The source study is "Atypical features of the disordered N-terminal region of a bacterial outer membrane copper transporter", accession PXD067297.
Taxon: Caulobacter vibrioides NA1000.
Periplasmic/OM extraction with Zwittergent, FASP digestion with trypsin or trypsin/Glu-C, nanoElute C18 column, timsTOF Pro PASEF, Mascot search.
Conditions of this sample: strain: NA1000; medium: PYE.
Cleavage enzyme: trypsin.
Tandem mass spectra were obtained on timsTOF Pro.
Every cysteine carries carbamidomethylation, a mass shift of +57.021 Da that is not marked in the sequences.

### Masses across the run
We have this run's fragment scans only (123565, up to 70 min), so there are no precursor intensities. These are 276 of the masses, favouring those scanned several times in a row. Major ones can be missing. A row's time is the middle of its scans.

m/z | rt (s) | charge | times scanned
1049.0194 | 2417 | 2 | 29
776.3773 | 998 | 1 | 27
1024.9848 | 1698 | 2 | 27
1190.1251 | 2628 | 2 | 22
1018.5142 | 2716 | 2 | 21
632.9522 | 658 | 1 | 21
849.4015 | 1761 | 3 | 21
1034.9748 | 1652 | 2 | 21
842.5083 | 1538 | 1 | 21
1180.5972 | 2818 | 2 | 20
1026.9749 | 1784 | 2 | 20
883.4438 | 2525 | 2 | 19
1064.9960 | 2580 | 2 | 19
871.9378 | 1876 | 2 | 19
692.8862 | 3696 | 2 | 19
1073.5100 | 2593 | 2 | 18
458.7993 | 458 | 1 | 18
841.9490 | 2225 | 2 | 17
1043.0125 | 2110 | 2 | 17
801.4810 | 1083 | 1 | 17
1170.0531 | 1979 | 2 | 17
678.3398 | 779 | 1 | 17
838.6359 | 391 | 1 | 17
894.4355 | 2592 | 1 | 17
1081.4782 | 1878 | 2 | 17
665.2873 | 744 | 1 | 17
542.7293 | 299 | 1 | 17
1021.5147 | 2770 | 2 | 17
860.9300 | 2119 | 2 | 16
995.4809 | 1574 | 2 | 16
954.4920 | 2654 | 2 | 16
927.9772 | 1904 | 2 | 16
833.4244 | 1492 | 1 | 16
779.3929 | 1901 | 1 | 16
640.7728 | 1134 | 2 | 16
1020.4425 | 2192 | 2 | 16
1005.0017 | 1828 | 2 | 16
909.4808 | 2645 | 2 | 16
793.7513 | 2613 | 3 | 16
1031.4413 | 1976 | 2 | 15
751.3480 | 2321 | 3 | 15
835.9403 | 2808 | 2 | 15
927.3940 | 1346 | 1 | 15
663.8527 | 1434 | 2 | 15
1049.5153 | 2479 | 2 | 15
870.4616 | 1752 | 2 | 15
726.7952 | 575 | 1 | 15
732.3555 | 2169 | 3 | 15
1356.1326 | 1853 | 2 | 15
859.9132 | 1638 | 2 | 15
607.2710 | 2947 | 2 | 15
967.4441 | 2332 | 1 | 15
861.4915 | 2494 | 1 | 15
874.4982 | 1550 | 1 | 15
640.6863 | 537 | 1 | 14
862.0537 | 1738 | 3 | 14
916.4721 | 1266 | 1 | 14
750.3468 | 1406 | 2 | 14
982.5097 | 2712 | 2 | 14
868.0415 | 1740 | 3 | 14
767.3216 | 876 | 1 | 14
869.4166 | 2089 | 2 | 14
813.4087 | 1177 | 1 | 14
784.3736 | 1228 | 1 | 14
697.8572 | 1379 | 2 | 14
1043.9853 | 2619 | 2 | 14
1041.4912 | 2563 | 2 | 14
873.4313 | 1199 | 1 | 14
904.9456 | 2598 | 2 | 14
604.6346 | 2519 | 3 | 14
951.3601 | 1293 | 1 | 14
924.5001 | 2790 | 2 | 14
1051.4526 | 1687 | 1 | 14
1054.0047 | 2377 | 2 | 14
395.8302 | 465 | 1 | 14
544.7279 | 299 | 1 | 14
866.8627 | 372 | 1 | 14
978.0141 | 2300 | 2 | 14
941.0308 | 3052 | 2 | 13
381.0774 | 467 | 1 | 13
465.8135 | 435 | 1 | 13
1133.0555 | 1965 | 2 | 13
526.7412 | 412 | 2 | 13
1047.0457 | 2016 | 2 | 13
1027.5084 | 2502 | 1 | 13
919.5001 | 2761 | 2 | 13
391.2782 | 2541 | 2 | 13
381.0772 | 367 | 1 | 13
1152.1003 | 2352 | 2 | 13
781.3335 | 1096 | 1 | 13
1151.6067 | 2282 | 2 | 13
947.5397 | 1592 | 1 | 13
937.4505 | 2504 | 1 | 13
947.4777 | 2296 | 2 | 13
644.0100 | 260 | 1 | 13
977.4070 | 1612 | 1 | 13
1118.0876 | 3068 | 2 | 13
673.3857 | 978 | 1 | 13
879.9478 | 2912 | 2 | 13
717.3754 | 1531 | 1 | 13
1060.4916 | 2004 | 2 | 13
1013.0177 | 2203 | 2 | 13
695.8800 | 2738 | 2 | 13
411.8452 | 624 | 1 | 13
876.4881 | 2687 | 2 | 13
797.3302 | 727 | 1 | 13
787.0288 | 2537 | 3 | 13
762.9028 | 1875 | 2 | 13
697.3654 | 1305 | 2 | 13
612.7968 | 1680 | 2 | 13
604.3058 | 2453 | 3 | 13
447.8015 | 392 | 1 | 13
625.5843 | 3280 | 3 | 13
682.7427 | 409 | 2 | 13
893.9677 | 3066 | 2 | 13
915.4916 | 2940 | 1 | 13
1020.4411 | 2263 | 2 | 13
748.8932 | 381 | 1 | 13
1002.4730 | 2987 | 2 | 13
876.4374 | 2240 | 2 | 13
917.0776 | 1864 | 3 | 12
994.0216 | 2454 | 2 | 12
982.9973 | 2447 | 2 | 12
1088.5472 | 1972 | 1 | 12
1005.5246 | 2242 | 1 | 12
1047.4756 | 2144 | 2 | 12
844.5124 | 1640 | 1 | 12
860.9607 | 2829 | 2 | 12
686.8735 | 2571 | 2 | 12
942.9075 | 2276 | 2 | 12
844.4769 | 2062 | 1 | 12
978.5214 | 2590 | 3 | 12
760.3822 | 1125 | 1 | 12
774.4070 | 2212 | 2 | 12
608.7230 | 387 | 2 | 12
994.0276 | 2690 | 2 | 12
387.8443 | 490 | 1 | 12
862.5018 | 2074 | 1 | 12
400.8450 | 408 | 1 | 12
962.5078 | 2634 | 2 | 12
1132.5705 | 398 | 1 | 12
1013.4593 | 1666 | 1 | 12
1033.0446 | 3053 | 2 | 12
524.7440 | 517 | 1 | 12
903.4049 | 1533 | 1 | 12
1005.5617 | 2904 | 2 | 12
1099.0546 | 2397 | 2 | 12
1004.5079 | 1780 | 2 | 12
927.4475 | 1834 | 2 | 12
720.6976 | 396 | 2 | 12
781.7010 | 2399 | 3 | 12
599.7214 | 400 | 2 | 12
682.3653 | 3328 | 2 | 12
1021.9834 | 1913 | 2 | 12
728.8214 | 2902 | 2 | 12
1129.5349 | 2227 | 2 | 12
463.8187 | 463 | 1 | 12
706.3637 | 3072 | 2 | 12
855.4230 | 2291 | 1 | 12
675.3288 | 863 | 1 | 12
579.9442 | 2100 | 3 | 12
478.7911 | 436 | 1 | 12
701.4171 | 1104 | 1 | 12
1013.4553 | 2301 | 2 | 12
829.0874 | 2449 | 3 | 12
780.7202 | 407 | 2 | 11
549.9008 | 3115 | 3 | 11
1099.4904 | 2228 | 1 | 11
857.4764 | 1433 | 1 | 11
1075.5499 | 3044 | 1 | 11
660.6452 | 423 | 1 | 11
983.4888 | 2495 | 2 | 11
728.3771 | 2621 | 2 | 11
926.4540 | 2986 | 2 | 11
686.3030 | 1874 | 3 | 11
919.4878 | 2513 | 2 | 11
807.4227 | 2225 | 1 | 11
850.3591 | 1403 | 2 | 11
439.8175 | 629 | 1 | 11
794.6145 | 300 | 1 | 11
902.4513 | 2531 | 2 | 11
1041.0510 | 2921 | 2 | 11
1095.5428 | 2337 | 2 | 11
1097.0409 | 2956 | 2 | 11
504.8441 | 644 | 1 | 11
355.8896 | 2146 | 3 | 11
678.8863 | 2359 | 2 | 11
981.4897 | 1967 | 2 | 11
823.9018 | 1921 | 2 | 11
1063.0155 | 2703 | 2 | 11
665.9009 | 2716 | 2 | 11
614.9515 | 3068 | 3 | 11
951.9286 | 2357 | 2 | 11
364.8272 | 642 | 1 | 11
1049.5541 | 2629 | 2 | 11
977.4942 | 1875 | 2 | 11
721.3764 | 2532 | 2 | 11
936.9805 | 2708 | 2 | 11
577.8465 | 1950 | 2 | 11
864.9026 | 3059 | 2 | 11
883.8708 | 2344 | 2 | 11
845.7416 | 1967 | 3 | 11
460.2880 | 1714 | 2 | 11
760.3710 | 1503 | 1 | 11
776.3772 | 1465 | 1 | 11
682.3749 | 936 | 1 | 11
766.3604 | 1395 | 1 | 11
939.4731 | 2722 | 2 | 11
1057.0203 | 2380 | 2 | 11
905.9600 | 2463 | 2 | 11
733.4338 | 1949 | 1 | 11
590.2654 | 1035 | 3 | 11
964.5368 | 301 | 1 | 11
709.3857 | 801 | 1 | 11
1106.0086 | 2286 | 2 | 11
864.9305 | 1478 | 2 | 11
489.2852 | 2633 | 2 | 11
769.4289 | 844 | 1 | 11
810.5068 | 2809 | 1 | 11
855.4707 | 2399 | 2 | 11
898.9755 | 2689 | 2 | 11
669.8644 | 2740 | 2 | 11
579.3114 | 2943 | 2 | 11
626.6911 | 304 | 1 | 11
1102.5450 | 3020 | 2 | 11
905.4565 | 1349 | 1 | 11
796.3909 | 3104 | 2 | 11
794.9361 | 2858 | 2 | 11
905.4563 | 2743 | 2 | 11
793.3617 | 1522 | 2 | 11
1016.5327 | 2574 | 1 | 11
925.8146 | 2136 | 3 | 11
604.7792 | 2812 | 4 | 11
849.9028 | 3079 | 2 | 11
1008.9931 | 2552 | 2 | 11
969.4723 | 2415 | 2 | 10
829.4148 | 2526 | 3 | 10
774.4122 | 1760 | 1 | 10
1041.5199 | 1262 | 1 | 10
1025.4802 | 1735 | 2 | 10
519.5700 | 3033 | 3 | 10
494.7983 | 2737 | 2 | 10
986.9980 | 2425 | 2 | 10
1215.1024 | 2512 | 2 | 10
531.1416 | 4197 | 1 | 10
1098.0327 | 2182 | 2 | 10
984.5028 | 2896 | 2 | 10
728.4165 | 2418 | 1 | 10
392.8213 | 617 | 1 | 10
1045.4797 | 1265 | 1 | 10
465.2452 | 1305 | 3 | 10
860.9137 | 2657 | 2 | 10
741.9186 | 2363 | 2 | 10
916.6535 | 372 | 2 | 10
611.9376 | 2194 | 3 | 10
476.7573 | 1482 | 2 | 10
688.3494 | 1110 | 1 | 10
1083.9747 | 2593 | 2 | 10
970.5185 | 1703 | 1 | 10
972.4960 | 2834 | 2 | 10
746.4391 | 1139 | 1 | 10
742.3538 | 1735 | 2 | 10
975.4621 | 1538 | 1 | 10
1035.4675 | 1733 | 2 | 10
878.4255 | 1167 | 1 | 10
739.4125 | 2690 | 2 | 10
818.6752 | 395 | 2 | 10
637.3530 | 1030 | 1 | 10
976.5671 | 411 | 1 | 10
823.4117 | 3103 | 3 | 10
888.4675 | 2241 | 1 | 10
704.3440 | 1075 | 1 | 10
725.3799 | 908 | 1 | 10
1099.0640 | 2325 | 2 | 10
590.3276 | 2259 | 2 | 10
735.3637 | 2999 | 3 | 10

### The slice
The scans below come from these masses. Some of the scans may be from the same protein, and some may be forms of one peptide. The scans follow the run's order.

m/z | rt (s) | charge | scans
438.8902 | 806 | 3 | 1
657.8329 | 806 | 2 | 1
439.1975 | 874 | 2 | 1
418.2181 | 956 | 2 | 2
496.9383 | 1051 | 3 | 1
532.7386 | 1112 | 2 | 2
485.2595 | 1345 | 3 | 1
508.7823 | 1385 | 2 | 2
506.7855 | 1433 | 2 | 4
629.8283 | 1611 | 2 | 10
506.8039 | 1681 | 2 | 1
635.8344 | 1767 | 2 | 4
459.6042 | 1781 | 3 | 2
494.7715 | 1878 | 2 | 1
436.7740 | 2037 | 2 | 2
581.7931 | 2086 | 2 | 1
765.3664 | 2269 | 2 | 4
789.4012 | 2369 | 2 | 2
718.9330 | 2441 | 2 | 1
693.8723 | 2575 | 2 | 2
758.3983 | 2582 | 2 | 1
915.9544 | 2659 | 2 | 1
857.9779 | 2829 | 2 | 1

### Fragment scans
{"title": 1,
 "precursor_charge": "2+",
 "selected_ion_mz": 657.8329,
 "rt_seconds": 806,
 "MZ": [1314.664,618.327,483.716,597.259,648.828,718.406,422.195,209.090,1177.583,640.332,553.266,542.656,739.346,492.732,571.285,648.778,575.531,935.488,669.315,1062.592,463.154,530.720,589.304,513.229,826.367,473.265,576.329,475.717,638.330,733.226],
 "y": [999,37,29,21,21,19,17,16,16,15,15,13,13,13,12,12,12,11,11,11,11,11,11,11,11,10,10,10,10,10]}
What each peak is:
- b10-H2O++, 483.716
- b10++, 492.732
- y6, 576.329
- y12++, 589.304
- b5, 597.259
- parent-H2O++, 648.828
- y8, 718.406
- b7, 739.346
- b8, 826.367
- y11, 1062.592
- y12, 1177.583
- parent, 1314.664
Sequences that fit: {"HDKTDAASTGLAK": "90%"}
From: Electron transfer flavoprotein-ubiquinone oxidoreductase (fzeA, A0A0H3C7Z9)

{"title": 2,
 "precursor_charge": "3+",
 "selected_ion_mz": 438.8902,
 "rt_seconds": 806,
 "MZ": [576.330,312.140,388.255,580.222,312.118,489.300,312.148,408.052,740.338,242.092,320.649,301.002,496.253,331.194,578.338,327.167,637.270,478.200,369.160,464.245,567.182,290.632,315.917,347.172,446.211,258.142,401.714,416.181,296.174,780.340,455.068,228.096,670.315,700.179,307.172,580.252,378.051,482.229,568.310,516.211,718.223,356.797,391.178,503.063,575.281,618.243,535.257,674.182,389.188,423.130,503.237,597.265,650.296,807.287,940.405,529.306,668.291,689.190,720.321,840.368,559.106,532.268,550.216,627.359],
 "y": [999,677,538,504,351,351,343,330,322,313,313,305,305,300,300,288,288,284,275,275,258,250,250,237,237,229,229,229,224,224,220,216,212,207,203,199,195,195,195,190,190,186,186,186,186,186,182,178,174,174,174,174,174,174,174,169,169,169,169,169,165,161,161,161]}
What each peak is:
- y4, 388.255
- b4, 482.229
- y5, 489.300
- y6, 576.330
- b5-NH3, 580.222
- b5, 597.265
- b6-H2O, 650.296
- b6, 668.291
Sequences that fit: {"HDKTDAASTGLAK": "98%"}
From: Electron transfer flavoprotein-ubiquinone oxidoreductase (fzeA, A0A0H3C7Z9)

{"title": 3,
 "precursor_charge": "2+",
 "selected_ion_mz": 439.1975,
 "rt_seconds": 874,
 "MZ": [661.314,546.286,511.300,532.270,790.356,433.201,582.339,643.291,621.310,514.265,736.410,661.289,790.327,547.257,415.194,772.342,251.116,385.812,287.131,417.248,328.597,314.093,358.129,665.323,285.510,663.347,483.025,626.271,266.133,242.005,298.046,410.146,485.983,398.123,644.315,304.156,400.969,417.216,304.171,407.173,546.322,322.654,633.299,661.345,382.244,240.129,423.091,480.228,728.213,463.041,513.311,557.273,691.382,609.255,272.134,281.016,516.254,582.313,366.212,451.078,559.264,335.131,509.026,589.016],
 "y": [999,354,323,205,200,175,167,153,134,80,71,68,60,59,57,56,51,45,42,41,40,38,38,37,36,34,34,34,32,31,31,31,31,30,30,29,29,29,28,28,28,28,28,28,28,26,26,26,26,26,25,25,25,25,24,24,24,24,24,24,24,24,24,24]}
What each peak is:
- y2-NH3, 287.131
- y3-H2O, 415.194
- y3, 433.201
- y4, 546.286
- y5, 661.314
- y6-H2O, 772.342
- y6, 790.356
Sequences that fit: {"SEDLERE": "99%"}
From: Electron transfer flavoprotein-ubiquinone oxidoreductase (fzeA, A0A0H3C7Z9)

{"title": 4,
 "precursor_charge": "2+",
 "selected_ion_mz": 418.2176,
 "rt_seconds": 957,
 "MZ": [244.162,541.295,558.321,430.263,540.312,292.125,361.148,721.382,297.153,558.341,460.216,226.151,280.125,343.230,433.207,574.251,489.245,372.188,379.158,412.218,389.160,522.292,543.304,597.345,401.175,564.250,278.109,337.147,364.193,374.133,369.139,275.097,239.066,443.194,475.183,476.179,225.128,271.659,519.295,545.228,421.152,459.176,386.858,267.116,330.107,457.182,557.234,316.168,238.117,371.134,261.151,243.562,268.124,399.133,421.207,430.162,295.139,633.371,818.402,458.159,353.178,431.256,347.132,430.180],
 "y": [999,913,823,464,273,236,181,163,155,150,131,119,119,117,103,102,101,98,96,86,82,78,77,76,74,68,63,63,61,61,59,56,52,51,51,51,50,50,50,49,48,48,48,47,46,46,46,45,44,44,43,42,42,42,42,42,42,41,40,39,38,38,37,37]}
What each peak is:
- y2-H2O, 226.151
- y2, 244.162
- b3, 278.109
- internal YQ, 292.125
- y3, 343.230
- internal YQS-H2O, 361.148
- internal YQS, 379.158
- internal QSVP, 412.218
- y4, 430.263
- b5-H2O, 475.183
- b5-NH3, 476.179
- y5-H2O, 540.312
- y5-NH3, 541.295
- y5, 558.321
- b6-H2O, 574.251
- y6, 721.382
Sequences that fit: {"GGYQSVPK": "99%"}
From: Electron transfer flavoprotein-ubiquinone oxidoreductase (fzeA, A0A0H3C7Z9)

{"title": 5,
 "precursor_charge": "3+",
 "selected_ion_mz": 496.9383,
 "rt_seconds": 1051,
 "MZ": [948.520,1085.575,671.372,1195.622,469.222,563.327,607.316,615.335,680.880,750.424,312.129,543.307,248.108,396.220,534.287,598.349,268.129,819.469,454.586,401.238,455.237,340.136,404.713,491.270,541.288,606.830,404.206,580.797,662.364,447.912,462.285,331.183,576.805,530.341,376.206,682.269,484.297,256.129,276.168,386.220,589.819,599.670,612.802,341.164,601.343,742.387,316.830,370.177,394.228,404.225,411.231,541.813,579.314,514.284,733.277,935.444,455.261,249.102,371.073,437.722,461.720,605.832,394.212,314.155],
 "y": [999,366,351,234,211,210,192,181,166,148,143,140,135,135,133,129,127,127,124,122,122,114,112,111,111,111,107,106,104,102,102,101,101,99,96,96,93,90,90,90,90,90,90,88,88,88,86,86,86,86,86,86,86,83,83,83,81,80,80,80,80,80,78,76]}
What each peak is:
- b2, 276.168
- b3-H2O, 386.220
- b3, 404.225
- y11+++, 447.912
- parent-NH3+++, 491.270
- y9-H2O++, 534.287
- b4, 541.288
- y9++, 543.307
- b10-H2O++, 605.832
- y10++, 607.316
- b11-H2O++, 662.364
- b11++, 671.372
- y6, 750.424
- y8, 948.520
- y9, 1085.575
- y10-H2O, 1195.622
Sequences that fit: {"FKQHPTVRPHLE": "60%", "something else": "40%"}
From: Electron transfer flavoprotein-ubiquinone oxidoreductase (fzeA, A0A0H3C7Z9), if the peptide is right

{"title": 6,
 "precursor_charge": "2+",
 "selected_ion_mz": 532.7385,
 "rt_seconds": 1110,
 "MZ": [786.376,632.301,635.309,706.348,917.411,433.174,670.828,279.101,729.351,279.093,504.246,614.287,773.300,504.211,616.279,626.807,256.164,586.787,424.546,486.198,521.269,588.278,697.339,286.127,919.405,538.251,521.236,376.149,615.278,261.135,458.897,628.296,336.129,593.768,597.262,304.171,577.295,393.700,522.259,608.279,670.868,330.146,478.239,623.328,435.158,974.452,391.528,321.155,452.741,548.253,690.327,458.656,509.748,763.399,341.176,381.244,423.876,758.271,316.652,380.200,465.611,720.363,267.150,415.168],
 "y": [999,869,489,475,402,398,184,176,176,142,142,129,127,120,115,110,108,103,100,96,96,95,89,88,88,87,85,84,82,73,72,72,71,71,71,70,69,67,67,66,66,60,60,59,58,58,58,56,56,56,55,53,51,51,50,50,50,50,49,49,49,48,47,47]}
What each peak is:
- y2, 279.101
- b5++, 316.652
- y3, 336.129
- b3, 341.176
- internal PDY, 376.149
- b7++, 393.700
- y4-H2O, 415.168
- y4, 433.174
- internal PDYQ, 504.211
- b4, 504.246
- b5-H2O, 614.287
- b5-NH3, 615.278
- b5, 632.301
- b6, 729.351
- b7, 786.376
- b8, 917.411
Sequences that fit: {"KPDYQPGME": "99%"}
From: Electron transfer flavoprotein-ubiquinone oxidoreductase (fzeA, A0A0H3C7Z9)

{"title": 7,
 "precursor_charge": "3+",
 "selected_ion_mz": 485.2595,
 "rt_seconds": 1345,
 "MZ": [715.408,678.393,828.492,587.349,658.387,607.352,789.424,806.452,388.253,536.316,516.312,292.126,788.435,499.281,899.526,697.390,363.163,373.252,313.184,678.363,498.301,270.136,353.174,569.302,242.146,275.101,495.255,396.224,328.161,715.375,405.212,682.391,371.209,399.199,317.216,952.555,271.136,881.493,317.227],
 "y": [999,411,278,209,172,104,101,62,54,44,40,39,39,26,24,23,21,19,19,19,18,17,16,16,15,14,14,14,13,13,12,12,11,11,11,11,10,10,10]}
What each peak is: -
Sequences that fit: unknown
Seems to contain ions of: AALGAAQAGLK, 2+, precursor 485.79. Ions: y3 317.216, y4 388.253, y5 516.312, y6 587.349, y7 658.387, y8 715.408, y9 828.492, y10 899.526

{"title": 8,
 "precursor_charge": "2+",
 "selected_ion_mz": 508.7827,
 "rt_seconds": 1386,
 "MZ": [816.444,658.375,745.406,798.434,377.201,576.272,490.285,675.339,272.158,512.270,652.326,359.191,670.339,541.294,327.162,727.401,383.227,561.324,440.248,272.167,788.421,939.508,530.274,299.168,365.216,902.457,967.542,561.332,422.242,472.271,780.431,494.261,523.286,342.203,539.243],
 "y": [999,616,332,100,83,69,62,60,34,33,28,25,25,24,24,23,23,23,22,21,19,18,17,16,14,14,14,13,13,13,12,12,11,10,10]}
What each peak is:
- b3, 272.158
- internal ASPA, 327.162
- b4, 359.191
- y3, 377.201
- internal PALT, 383.227
- y4-H2O, 472.271
- y4, 490.285
- internal PALTE, 512.270
- y5, 561.324
- y6, 658.375
- y7-H2O, 727.401
- y7, 745.406
- y8-H2O, 798.434
- y8, 816.444
Sequences that fit: {"SIASPALTEK": "99%"}
From: Cytochrome b (CCNA_00506, A0A0H3C607)

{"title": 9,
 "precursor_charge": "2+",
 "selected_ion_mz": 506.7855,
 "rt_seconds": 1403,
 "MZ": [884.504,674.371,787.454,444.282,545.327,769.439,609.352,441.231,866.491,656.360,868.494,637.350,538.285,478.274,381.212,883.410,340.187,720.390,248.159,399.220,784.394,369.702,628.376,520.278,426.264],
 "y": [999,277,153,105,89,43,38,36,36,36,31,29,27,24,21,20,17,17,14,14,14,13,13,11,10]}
What each peak is:
- y2, 248.159
- internal PLE, 340.187
- internal TPVT, 399.220
- internal PLET, 441.231
- y4, 444.282
- y9++, 478.274
- internal PLETP, 538.285
- y5, 545.327
- internal PLETPV, 637.350
- y6-H2O, 656.360
- y6, 674.371
- y7-H2O, 769.439
- y7, 787.454
- y8-H2O, 866.491
- y8, 884.504
Sequences that fit: {"GAPLETPVTK": "99%"}
From: Electron transfer flavoprotein-ubiquinone oxidoreductase (fzeA, A0A0H3C7Z9)

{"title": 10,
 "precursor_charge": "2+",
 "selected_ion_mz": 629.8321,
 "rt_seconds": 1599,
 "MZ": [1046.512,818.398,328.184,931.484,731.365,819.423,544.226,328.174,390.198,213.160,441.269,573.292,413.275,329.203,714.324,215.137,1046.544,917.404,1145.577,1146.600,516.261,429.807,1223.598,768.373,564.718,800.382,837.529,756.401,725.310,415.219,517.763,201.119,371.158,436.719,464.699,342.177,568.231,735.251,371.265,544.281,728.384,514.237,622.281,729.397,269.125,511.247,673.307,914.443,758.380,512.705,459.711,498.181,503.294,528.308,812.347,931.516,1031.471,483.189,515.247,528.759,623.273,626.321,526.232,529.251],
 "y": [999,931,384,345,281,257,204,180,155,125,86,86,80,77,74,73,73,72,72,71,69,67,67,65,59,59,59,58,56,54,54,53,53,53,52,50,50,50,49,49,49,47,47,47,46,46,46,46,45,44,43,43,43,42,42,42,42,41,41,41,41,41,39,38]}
What each peak is:
- b2, 213.160
- b3, 328.184
- internal NNL, 342.177
- y4, 390.198
- a4, 413.275
- internal VDIS, 415.219
- b4, 441.269
- y10-NH3++, 515.247
- b5, 528.308
- y11++, 573.292
- y7, 731.365
- y8-H2O, 800.382
- y8, 818.398
- y9, 931.484
- y10, 1046.512
- y11, 1145.577
Sequences that fit: {"IVDISNNLGDAK": "99%"}
From: O-succinylhomoserine sulfhydrylase (metZ, A0A0H3C9I9)

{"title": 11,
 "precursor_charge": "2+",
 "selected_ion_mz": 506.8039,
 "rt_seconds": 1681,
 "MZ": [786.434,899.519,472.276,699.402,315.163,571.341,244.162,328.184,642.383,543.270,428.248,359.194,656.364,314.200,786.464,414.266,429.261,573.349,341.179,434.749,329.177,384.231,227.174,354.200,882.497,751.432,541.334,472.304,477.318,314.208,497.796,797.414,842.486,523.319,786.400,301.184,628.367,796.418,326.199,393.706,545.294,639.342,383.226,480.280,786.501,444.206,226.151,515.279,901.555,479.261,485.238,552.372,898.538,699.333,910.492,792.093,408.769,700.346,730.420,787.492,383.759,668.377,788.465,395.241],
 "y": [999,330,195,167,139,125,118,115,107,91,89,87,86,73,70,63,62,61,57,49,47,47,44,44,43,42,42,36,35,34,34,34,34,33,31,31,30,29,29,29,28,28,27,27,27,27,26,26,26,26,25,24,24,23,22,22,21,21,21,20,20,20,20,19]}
What each peak is:
- b2, 227.174
- y2, 244.162
- b3, 314.208
- internal SGAV, 315.163
- internal VID, 328.184
- y3-H2O, 341.179
- y3, 359.194
- y4, 472.276
- parent-H2O++, 497.796
- b6-H2O, 523.319
- b6, 541.334
- y5, 571.341
- y6, 642.383
- y7, 699.402
- b8-H2O, 751.432
- y8, 786.434
- y9-NH3, 882.497
- y9, 899.519
Sequences that fit: {"ILSGAVIDPK": "99%"}
From: Electron transfer flavoprotein-ubiquinone oxidoreductase (fzeA, A0A0H3C7Z9)

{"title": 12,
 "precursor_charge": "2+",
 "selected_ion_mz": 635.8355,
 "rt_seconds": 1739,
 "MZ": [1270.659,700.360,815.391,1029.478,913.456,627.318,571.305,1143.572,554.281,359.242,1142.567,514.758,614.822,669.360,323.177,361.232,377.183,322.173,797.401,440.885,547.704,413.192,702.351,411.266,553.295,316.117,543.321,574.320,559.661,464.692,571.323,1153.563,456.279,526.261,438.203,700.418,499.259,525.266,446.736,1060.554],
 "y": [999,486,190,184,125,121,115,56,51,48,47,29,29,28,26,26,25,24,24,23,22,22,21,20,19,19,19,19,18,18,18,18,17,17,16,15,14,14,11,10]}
What each peak is:
- y3, 359.242
- b4, 456.279
- b5-H2O, 553.295
- b5-NH3, 554.281
- b5, 571.305
- parent-NH3++, 627.318
- y6, 700.360
- b7, 797.401
- y7, 815.391
- y9, 1029.478
- y10, 1142.567
- y10 iso1, 1143.572
- parent, 1270.659
Sequences that fit: {"KLDVDPEDALR": "99%"}
From: Nucleoside triphosphate pyrophosphohydrolase (CCNA_01821, A0A0H3C8A3)

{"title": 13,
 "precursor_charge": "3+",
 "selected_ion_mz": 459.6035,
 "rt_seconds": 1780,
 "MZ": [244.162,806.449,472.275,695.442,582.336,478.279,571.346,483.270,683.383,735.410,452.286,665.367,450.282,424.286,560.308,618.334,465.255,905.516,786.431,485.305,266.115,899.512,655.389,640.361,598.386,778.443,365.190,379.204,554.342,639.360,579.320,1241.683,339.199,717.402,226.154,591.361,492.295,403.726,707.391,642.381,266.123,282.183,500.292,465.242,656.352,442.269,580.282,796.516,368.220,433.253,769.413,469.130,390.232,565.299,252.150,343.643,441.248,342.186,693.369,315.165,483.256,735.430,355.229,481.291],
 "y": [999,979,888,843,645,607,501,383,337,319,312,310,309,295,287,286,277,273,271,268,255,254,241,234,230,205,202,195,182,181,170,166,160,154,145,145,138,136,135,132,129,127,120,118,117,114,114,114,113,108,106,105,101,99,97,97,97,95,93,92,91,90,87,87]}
Relative to scan 11, the neutral mass is about 364.20 Da heavier. The peaks in common include that scan's y2, y4, y5, y6, y8 and y9. Shifted by that mass: that scan's b2 to 591.361 (b6 here), b6 to 905.516 (b10 here).
What each peak is:
- y2-H2O, 226.154
- y2, 244.162
- internal GAH, 266.123
- internal SGAV, 315.165
- b4, 365.190
- internal GAHI, 379.204
- b9++, 403.726
- y9-H2O++, 441.248
- a5, 450.282
- y4, 472.275
- b5, 478.279
- y5, 571.346
- b6, 591.361
- y13++, 639.360
- y6, 642.381
- b8-H2O, 717.402
- b8, 735.410
- y8-NH3, 769.413
- y8, 786.431
- b9, 806.449
- y9, 899.512
- b10, 905.516
Sequences that fit: {"VGAHILSGAVIDPK": "99%"}
From: Electron transfer flavoprotein-ubiquinone oxidoreductase (fzeA, A0A0H3C7Z9)

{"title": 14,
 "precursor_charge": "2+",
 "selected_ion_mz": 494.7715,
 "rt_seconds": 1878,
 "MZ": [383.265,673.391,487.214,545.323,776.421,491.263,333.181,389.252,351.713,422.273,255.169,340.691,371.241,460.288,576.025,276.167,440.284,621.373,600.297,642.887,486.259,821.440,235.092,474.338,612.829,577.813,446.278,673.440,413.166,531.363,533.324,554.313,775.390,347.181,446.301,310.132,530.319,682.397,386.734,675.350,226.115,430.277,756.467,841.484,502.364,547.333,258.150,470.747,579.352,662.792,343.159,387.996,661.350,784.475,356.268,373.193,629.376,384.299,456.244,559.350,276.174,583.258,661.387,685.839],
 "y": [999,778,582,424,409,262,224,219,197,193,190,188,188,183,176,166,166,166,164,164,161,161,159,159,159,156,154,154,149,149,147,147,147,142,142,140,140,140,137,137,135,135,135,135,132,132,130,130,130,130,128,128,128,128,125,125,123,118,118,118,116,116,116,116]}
What each peak is:
- b2, 276.174
- b3-H2O, 371.241
- b3, 389.252
- y4-NH3, 413.166
- parent-NH3++, 486.259
- y5, 487.214
- a5, 531.363
- b5, 559.350
- y6, 600.297
- b7, 784.475
- b8, 841.484
Sequences that fit: {"FKLLGPQGE": "98%"}
From: Electron transfer flavoprotein-ubiquinone oxidoreductase (fzeA, A0A0H3C7Z9)

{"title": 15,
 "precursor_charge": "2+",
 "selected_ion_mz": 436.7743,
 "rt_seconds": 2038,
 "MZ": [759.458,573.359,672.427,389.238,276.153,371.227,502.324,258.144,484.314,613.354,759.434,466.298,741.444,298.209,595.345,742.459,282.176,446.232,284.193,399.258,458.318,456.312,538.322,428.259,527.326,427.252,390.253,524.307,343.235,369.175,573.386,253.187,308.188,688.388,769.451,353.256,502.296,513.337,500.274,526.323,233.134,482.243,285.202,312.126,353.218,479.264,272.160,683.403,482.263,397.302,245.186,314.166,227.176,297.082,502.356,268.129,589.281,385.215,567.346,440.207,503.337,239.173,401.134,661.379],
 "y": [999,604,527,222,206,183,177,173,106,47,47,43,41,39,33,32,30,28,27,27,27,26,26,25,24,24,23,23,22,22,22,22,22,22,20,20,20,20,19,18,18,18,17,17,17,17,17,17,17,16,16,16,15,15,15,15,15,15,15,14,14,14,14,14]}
What each peak is:
- internal LL, 227.176
- y2-H2O, 258.144
- y2, 276.153
- internal VAL, 284.193
- internal ALL, 298.209
- a4, 343.235
- b4-H2O, 353.218
- b4, 371.227
- y3, 389.238
- internal ALLE, 427.252
- parent-NH3++, 428.259
- b5-H2O, 466.298
- b5, 484.314
- y4, 502.324
- y5, 573.359
- y6, 672.427
- y7-H2O, 741.444
- y7, 759.458
Sequences that fit: {"ISVALLEK": "99%"}
From: Electron transfer flavoprotein-ubiquinone oxidoreductase (fzeA, A0A0H3C7Z9)

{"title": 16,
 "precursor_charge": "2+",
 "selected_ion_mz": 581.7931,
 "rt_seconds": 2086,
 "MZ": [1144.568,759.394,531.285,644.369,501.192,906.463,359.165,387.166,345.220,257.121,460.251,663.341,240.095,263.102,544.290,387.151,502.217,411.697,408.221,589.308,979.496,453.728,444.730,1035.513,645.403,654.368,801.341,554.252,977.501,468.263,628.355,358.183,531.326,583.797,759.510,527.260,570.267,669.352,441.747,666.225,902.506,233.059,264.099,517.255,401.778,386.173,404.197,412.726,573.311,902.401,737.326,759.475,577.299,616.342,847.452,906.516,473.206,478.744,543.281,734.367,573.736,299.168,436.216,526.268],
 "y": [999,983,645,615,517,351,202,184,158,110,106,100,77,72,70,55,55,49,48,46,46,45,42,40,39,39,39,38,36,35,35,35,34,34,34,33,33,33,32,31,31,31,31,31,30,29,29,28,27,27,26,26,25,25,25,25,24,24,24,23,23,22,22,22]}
What each peak is:
- b3-NH3, 240.095
- b3, 257.121
- internal FD, 263.102
- y3, 345.220
- b4-NH3, 387.166
- y8-H2O++, 444.730
- y4, 460.251
- y5, 531.285
- y6, 644.369
- y7, 759.394
- b8-NH3, 801.341
- y8, 906.463
- y9, 977.501
Sequences that fit: {"QGAFDIADVAR": "99%"}
From: Nucleoside triphosphate pyrophosphohydrolase (CCNA_01821, A0A0H3C8A3)

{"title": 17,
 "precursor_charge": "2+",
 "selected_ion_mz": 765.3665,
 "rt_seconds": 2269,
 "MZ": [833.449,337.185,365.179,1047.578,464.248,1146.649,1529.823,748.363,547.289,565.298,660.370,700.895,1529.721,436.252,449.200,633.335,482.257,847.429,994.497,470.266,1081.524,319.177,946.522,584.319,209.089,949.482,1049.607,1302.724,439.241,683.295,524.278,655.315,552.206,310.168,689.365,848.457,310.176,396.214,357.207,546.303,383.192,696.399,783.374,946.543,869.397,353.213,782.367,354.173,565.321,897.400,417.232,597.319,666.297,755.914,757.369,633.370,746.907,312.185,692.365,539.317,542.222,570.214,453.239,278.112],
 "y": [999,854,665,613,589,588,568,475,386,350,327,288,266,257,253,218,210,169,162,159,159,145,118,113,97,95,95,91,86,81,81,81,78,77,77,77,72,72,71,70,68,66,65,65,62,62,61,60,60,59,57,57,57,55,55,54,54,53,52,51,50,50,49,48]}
What each peak is:
- b4, 449.200
- y4-NH3, 453.239
- y4, 470.266
- y5, 633.335
- b6, 683.295
- y6, 748.363
- b7, 782.367
- y7, 847.429
- a8, 869.397
- b8, 897.400
- y8, 994.497
- y9, 1081.524
- parent, 1529.721
Sequences that fit: {"LGYDSFVDYPTPR": "99%"}
From: Cytochrome b (CCNA_00506, A0A0H3C607)
Looks chimeric with: EPGVVTLPQGLQYK, 2+, precursor 764.92. Ions: y2 310.176, b4 383.192, b5 482.257, y7 833.449, y9 1047.578, y10 1146.649

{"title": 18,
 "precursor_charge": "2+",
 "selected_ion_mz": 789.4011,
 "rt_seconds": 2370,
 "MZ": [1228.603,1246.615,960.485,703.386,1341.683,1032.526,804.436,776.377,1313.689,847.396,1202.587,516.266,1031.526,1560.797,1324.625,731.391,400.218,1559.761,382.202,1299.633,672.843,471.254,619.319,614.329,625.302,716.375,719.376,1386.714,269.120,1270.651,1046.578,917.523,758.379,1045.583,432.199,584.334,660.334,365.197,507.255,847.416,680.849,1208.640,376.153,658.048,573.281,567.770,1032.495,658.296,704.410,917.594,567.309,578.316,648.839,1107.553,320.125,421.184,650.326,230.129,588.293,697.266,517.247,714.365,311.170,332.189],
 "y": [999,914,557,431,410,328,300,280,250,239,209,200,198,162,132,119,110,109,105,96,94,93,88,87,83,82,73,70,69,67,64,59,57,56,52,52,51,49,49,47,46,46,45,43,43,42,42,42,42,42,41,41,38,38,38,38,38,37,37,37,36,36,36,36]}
What each peak is:
- internal LANT, 400.218
- b10-H2O++, 507.255
- b10++, 516.266
- b11++, 573.281
- y7-NH3, 714.365
- y7, 731.391
- b8, 847.396
- b9, 960.485
- b10, 1031.526
- y11, 1107.553
- b12-H2O, 1228.603
- b12, 1246.615
- b13-H2O, 1341.683
Sequences that fit: {"RQADSAFALANTIAE": "99%"}
From: O-succinylhomoserine sulfhydrylase (metZ, A0A0H3C9I9)

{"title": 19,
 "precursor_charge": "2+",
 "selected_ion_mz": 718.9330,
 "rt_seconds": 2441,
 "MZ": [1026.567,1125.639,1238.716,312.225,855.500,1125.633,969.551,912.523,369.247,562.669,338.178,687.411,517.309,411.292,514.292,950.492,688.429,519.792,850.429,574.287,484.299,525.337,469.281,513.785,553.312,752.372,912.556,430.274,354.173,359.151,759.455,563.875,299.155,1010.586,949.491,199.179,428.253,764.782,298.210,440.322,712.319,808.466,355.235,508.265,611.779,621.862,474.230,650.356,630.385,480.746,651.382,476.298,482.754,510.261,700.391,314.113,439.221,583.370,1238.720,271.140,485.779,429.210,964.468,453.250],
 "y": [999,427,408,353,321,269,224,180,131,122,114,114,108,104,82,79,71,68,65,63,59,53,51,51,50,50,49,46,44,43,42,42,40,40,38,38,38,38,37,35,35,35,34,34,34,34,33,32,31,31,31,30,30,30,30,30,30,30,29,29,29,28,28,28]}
What each peak is:
- internal VGGG, 271.140
- b3, 312.225
- internal VIVG, 369.247
- b4, 411.292
- y9++, 428.253
- y4, 430.274
- y12++, 513.785
- y5, 517.309
- b6, 525.337
- y6, 630.385
- y7, 687.411
- y9, 855.500
- y10, 912.523
- y11, 969.551
- y12, 1026.567
- y13, 1125.639
- y14, 1238.720
Sequences that fit: {"VVIVGGGPAGLSAAIR": "99%"}
From: Electron transfer flavoprotein-ubiquinone oxidoreductase (fzeA, A0A0H3C7Z9)

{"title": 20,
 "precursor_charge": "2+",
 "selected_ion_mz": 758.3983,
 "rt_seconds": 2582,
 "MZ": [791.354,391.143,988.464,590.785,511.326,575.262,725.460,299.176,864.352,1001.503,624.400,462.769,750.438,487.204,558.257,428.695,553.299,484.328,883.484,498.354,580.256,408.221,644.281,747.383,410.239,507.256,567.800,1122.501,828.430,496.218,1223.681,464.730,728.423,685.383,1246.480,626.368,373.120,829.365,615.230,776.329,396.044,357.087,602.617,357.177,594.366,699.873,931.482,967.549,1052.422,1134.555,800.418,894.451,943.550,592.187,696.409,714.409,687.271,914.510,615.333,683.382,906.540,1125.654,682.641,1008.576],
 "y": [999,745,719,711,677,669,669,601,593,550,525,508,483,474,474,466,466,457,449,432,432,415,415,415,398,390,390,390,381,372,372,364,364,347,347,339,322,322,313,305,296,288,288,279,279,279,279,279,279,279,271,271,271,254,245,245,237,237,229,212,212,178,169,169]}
What each peak is:
- internal INE, 357.177
- y3, 391.143
- y4-NH3, 487.204
- b6, 511.326
- y5, 575.262
- b7, 624.400
- y6-NH3, 687.271
- b8, 725.460
- y7, 791.354
- y9-NH3, 988.464
- b12, 1125.654
Sequences that fit: {"VLGGAILTSEAINEE": "45%", "something else": "55%"}
From: O-succinylhomoserine sulfhydrylase (metZ, A0A0H3C9I9), if the peptide is right

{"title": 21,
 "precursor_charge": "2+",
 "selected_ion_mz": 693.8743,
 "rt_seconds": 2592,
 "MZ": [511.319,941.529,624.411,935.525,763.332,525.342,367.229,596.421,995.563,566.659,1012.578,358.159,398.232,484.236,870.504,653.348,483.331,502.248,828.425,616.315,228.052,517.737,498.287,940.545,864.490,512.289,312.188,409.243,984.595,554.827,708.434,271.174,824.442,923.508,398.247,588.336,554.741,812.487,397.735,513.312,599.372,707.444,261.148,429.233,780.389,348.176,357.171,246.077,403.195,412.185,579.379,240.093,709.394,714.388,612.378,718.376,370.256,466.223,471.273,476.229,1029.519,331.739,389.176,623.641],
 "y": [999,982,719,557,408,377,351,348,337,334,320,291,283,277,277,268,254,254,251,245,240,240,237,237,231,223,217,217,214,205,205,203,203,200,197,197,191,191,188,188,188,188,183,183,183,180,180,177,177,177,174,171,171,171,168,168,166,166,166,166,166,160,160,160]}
What each peak is:
- y3-H2O, 357.171
- y3-NH3, 358.159
- b5, 398.247
- a6, 483.331
- b6, 511.319
- b7, 624.411
- b8-H2O, 707.444
- y7, 763.332
- b9, 812.487
- b10-H2O, 923.508
- b10, 941.529
- b11, 1012.578
Sequences that fit: {"VLGGAILTSEAINE": "70%", "something else": "30%"}
From: O-succinylhomoserine sulfhydrylase (metZ, A0A0H3C9I9), if the peptide is right

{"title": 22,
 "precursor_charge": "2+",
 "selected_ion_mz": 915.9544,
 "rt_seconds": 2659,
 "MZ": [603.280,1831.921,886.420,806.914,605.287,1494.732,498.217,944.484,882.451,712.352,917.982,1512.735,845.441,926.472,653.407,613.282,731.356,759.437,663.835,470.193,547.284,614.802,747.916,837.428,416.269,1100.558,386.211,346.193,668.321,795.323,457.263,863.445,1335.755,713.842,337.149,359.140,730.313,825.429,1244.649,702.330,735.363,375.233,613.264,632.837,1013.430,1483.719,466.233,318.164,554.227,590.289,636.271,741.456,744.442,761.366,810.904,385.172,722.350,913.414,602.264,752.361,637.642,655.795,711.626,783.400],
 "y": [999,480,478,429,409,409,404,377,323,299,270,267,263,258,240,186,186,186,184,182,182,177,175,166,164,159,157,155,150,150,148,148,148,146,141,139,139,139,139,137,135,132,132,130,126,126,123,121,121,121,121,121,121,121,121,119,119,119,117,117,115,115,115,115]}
What each peak is: -
Sequences that fit: no confident match

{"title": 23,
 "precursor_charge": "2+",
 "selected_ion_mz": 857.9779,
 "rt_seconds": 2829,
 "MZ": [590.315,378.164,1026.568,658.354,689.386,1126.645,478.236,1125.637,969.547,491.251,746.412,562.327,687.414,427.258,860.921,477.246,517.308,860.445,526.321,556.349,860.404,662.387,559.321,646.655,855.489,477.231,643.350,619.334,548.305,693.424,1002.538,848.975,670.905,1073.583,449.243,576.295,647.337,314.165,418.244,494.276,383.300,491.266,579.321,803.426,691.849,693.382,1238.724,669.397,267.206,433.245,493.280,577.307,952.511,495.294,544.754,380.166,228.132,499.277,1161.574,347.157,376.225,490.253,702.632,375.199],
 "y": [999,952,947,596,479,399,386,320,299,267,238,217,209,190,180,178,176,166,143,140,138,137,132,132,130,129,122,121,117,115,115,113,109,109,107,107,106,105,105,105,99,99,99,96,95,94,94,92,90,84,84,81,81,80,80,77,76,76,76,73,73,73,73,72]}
Compared with scan 19, this peptide measures about 278.09 Da heavier. Shared peaks include that scan's y5, y7, y11, y12, y13 and y14. Shifted by that mass: scan 19's b3 to 590.315 (b5 here), b4 to 689.386 (b6 here), b6 to 803.426 (b8 here).
What each peak is:
- b3, 378.164
- b4, 477.231
- y5, 517.308
- b5, 590.315
- y15++, 669.397
- y7, 687.414
- b6, 689.386
- b7, 746.412
- b8, 803.426
- parent-H2O++, 848.975
- b9, 860.445
- y11-NH3, 952.511
- y11, 969.547
- y12, 1026.568
- y13, 1125.637
- y13 iso1, 1126.645
- y14, 1238.724
Sequences that fit: {"YDVVIVGGGPAGLSAAIR": "99%"}
From: Electron transfer flavoprotein-ubiquinone oxidoreductase (fzeA, A0A0H3C7Z9)

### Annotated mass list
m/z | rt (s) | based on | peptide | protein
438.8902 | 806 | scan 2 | HDKTDAASTGLAK | fzeA
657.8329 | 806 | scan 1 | HDKTDAASTGLAK | fzeA
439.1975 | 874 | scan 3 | SEDLERE | fzeA
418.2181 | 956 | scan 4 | GGYQSVPK | fzeA
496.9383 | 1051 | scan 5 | FKQHPTVRPHLE (uncertain) | fzeA, if the peptide is right
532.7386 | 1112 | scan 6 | KPDYQPGME | fzeA
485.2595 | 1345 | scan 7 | unknown | -
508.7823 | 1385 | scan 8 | SIASPALTEK | Cytochrome b (A0A0H3C607)
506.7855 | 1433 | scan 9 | GAPLETPVTK | fzeA
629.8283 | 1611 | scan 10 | IVDISNNLGDAK | metZ
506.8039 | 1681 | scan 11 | ILSGAVIDPK | fzeA
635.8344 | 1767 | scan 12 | KLDVDPEDALR | Nucleoside triphosphate pyrophosphohydrolase (A0A0H3C8A3)
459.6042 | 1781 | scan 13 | VGAHILSGAVIDPK | fzeA
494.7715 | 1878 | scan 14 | FKLLGPQGE | fzeA
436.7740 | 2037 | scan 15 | ISVALLEK | fzeA
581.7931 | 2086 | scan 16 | QGAFDIADVAR | Nucleoside triphosphate pyrophosphohydrolase (A0A0H3C8A3)
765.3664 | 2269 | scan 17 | LGYDSFVDYPTPR | Cytochrome b (A0A0H3C607)
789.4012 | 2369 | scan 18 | RQADSAFALANTIAE | metZ
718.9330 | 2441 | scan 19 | VVIVGGGPAGLSAAIR | fzeA
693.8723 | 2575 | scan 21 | VLGGAILTSEAINE (uncertain) | metZ, if the peptide is right
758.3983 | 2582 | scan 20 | VLGGAILTSEAINEE (only a guess) | metZ, if the peptide is right
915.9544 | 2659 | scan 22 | unknown | -
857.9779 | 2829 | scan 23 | YDVVIVGGGPAGLSAAIR | fzeA

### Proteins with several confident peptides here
- Scans 1, 2, 3, 4, 6, 9, 11, 13, 14, 15, 19 and 23: 11 peptides of Electron transfer flavoprotein-ubiquinone oxidoreductase (fzeA, A0A0H3C7Z9). These scans cover residues 2-8, 12-29, 41-48, 52-65, 78-87, 90-98, 172-180, 311-318 and 429-441 of its 558 residues. Scan 5 may belong here too.
- Scans 8 and 17: 2 peptides of Cytochrome b (CCNA_00506, A0A0H3C607). These scans cover residues 26-38 and 415-424 of its 426 residues.
- Scans 10 and 18: 2 peptides of O-succinylhomoserine sulfhydrylase (metZ, A0A0H3C9I9). These scans cover residues 266-280 and 331-342 of its 394 residues. Scans 20 and 21 may belong here too.
- Scans 12 and 16: 2 peptides of Nucleoside triphosphate pyrophosphohydrolase (CCNA_01821, A0A0H3C8A3). These scans cover residues 90-100 and 219-229 of its 275 residues.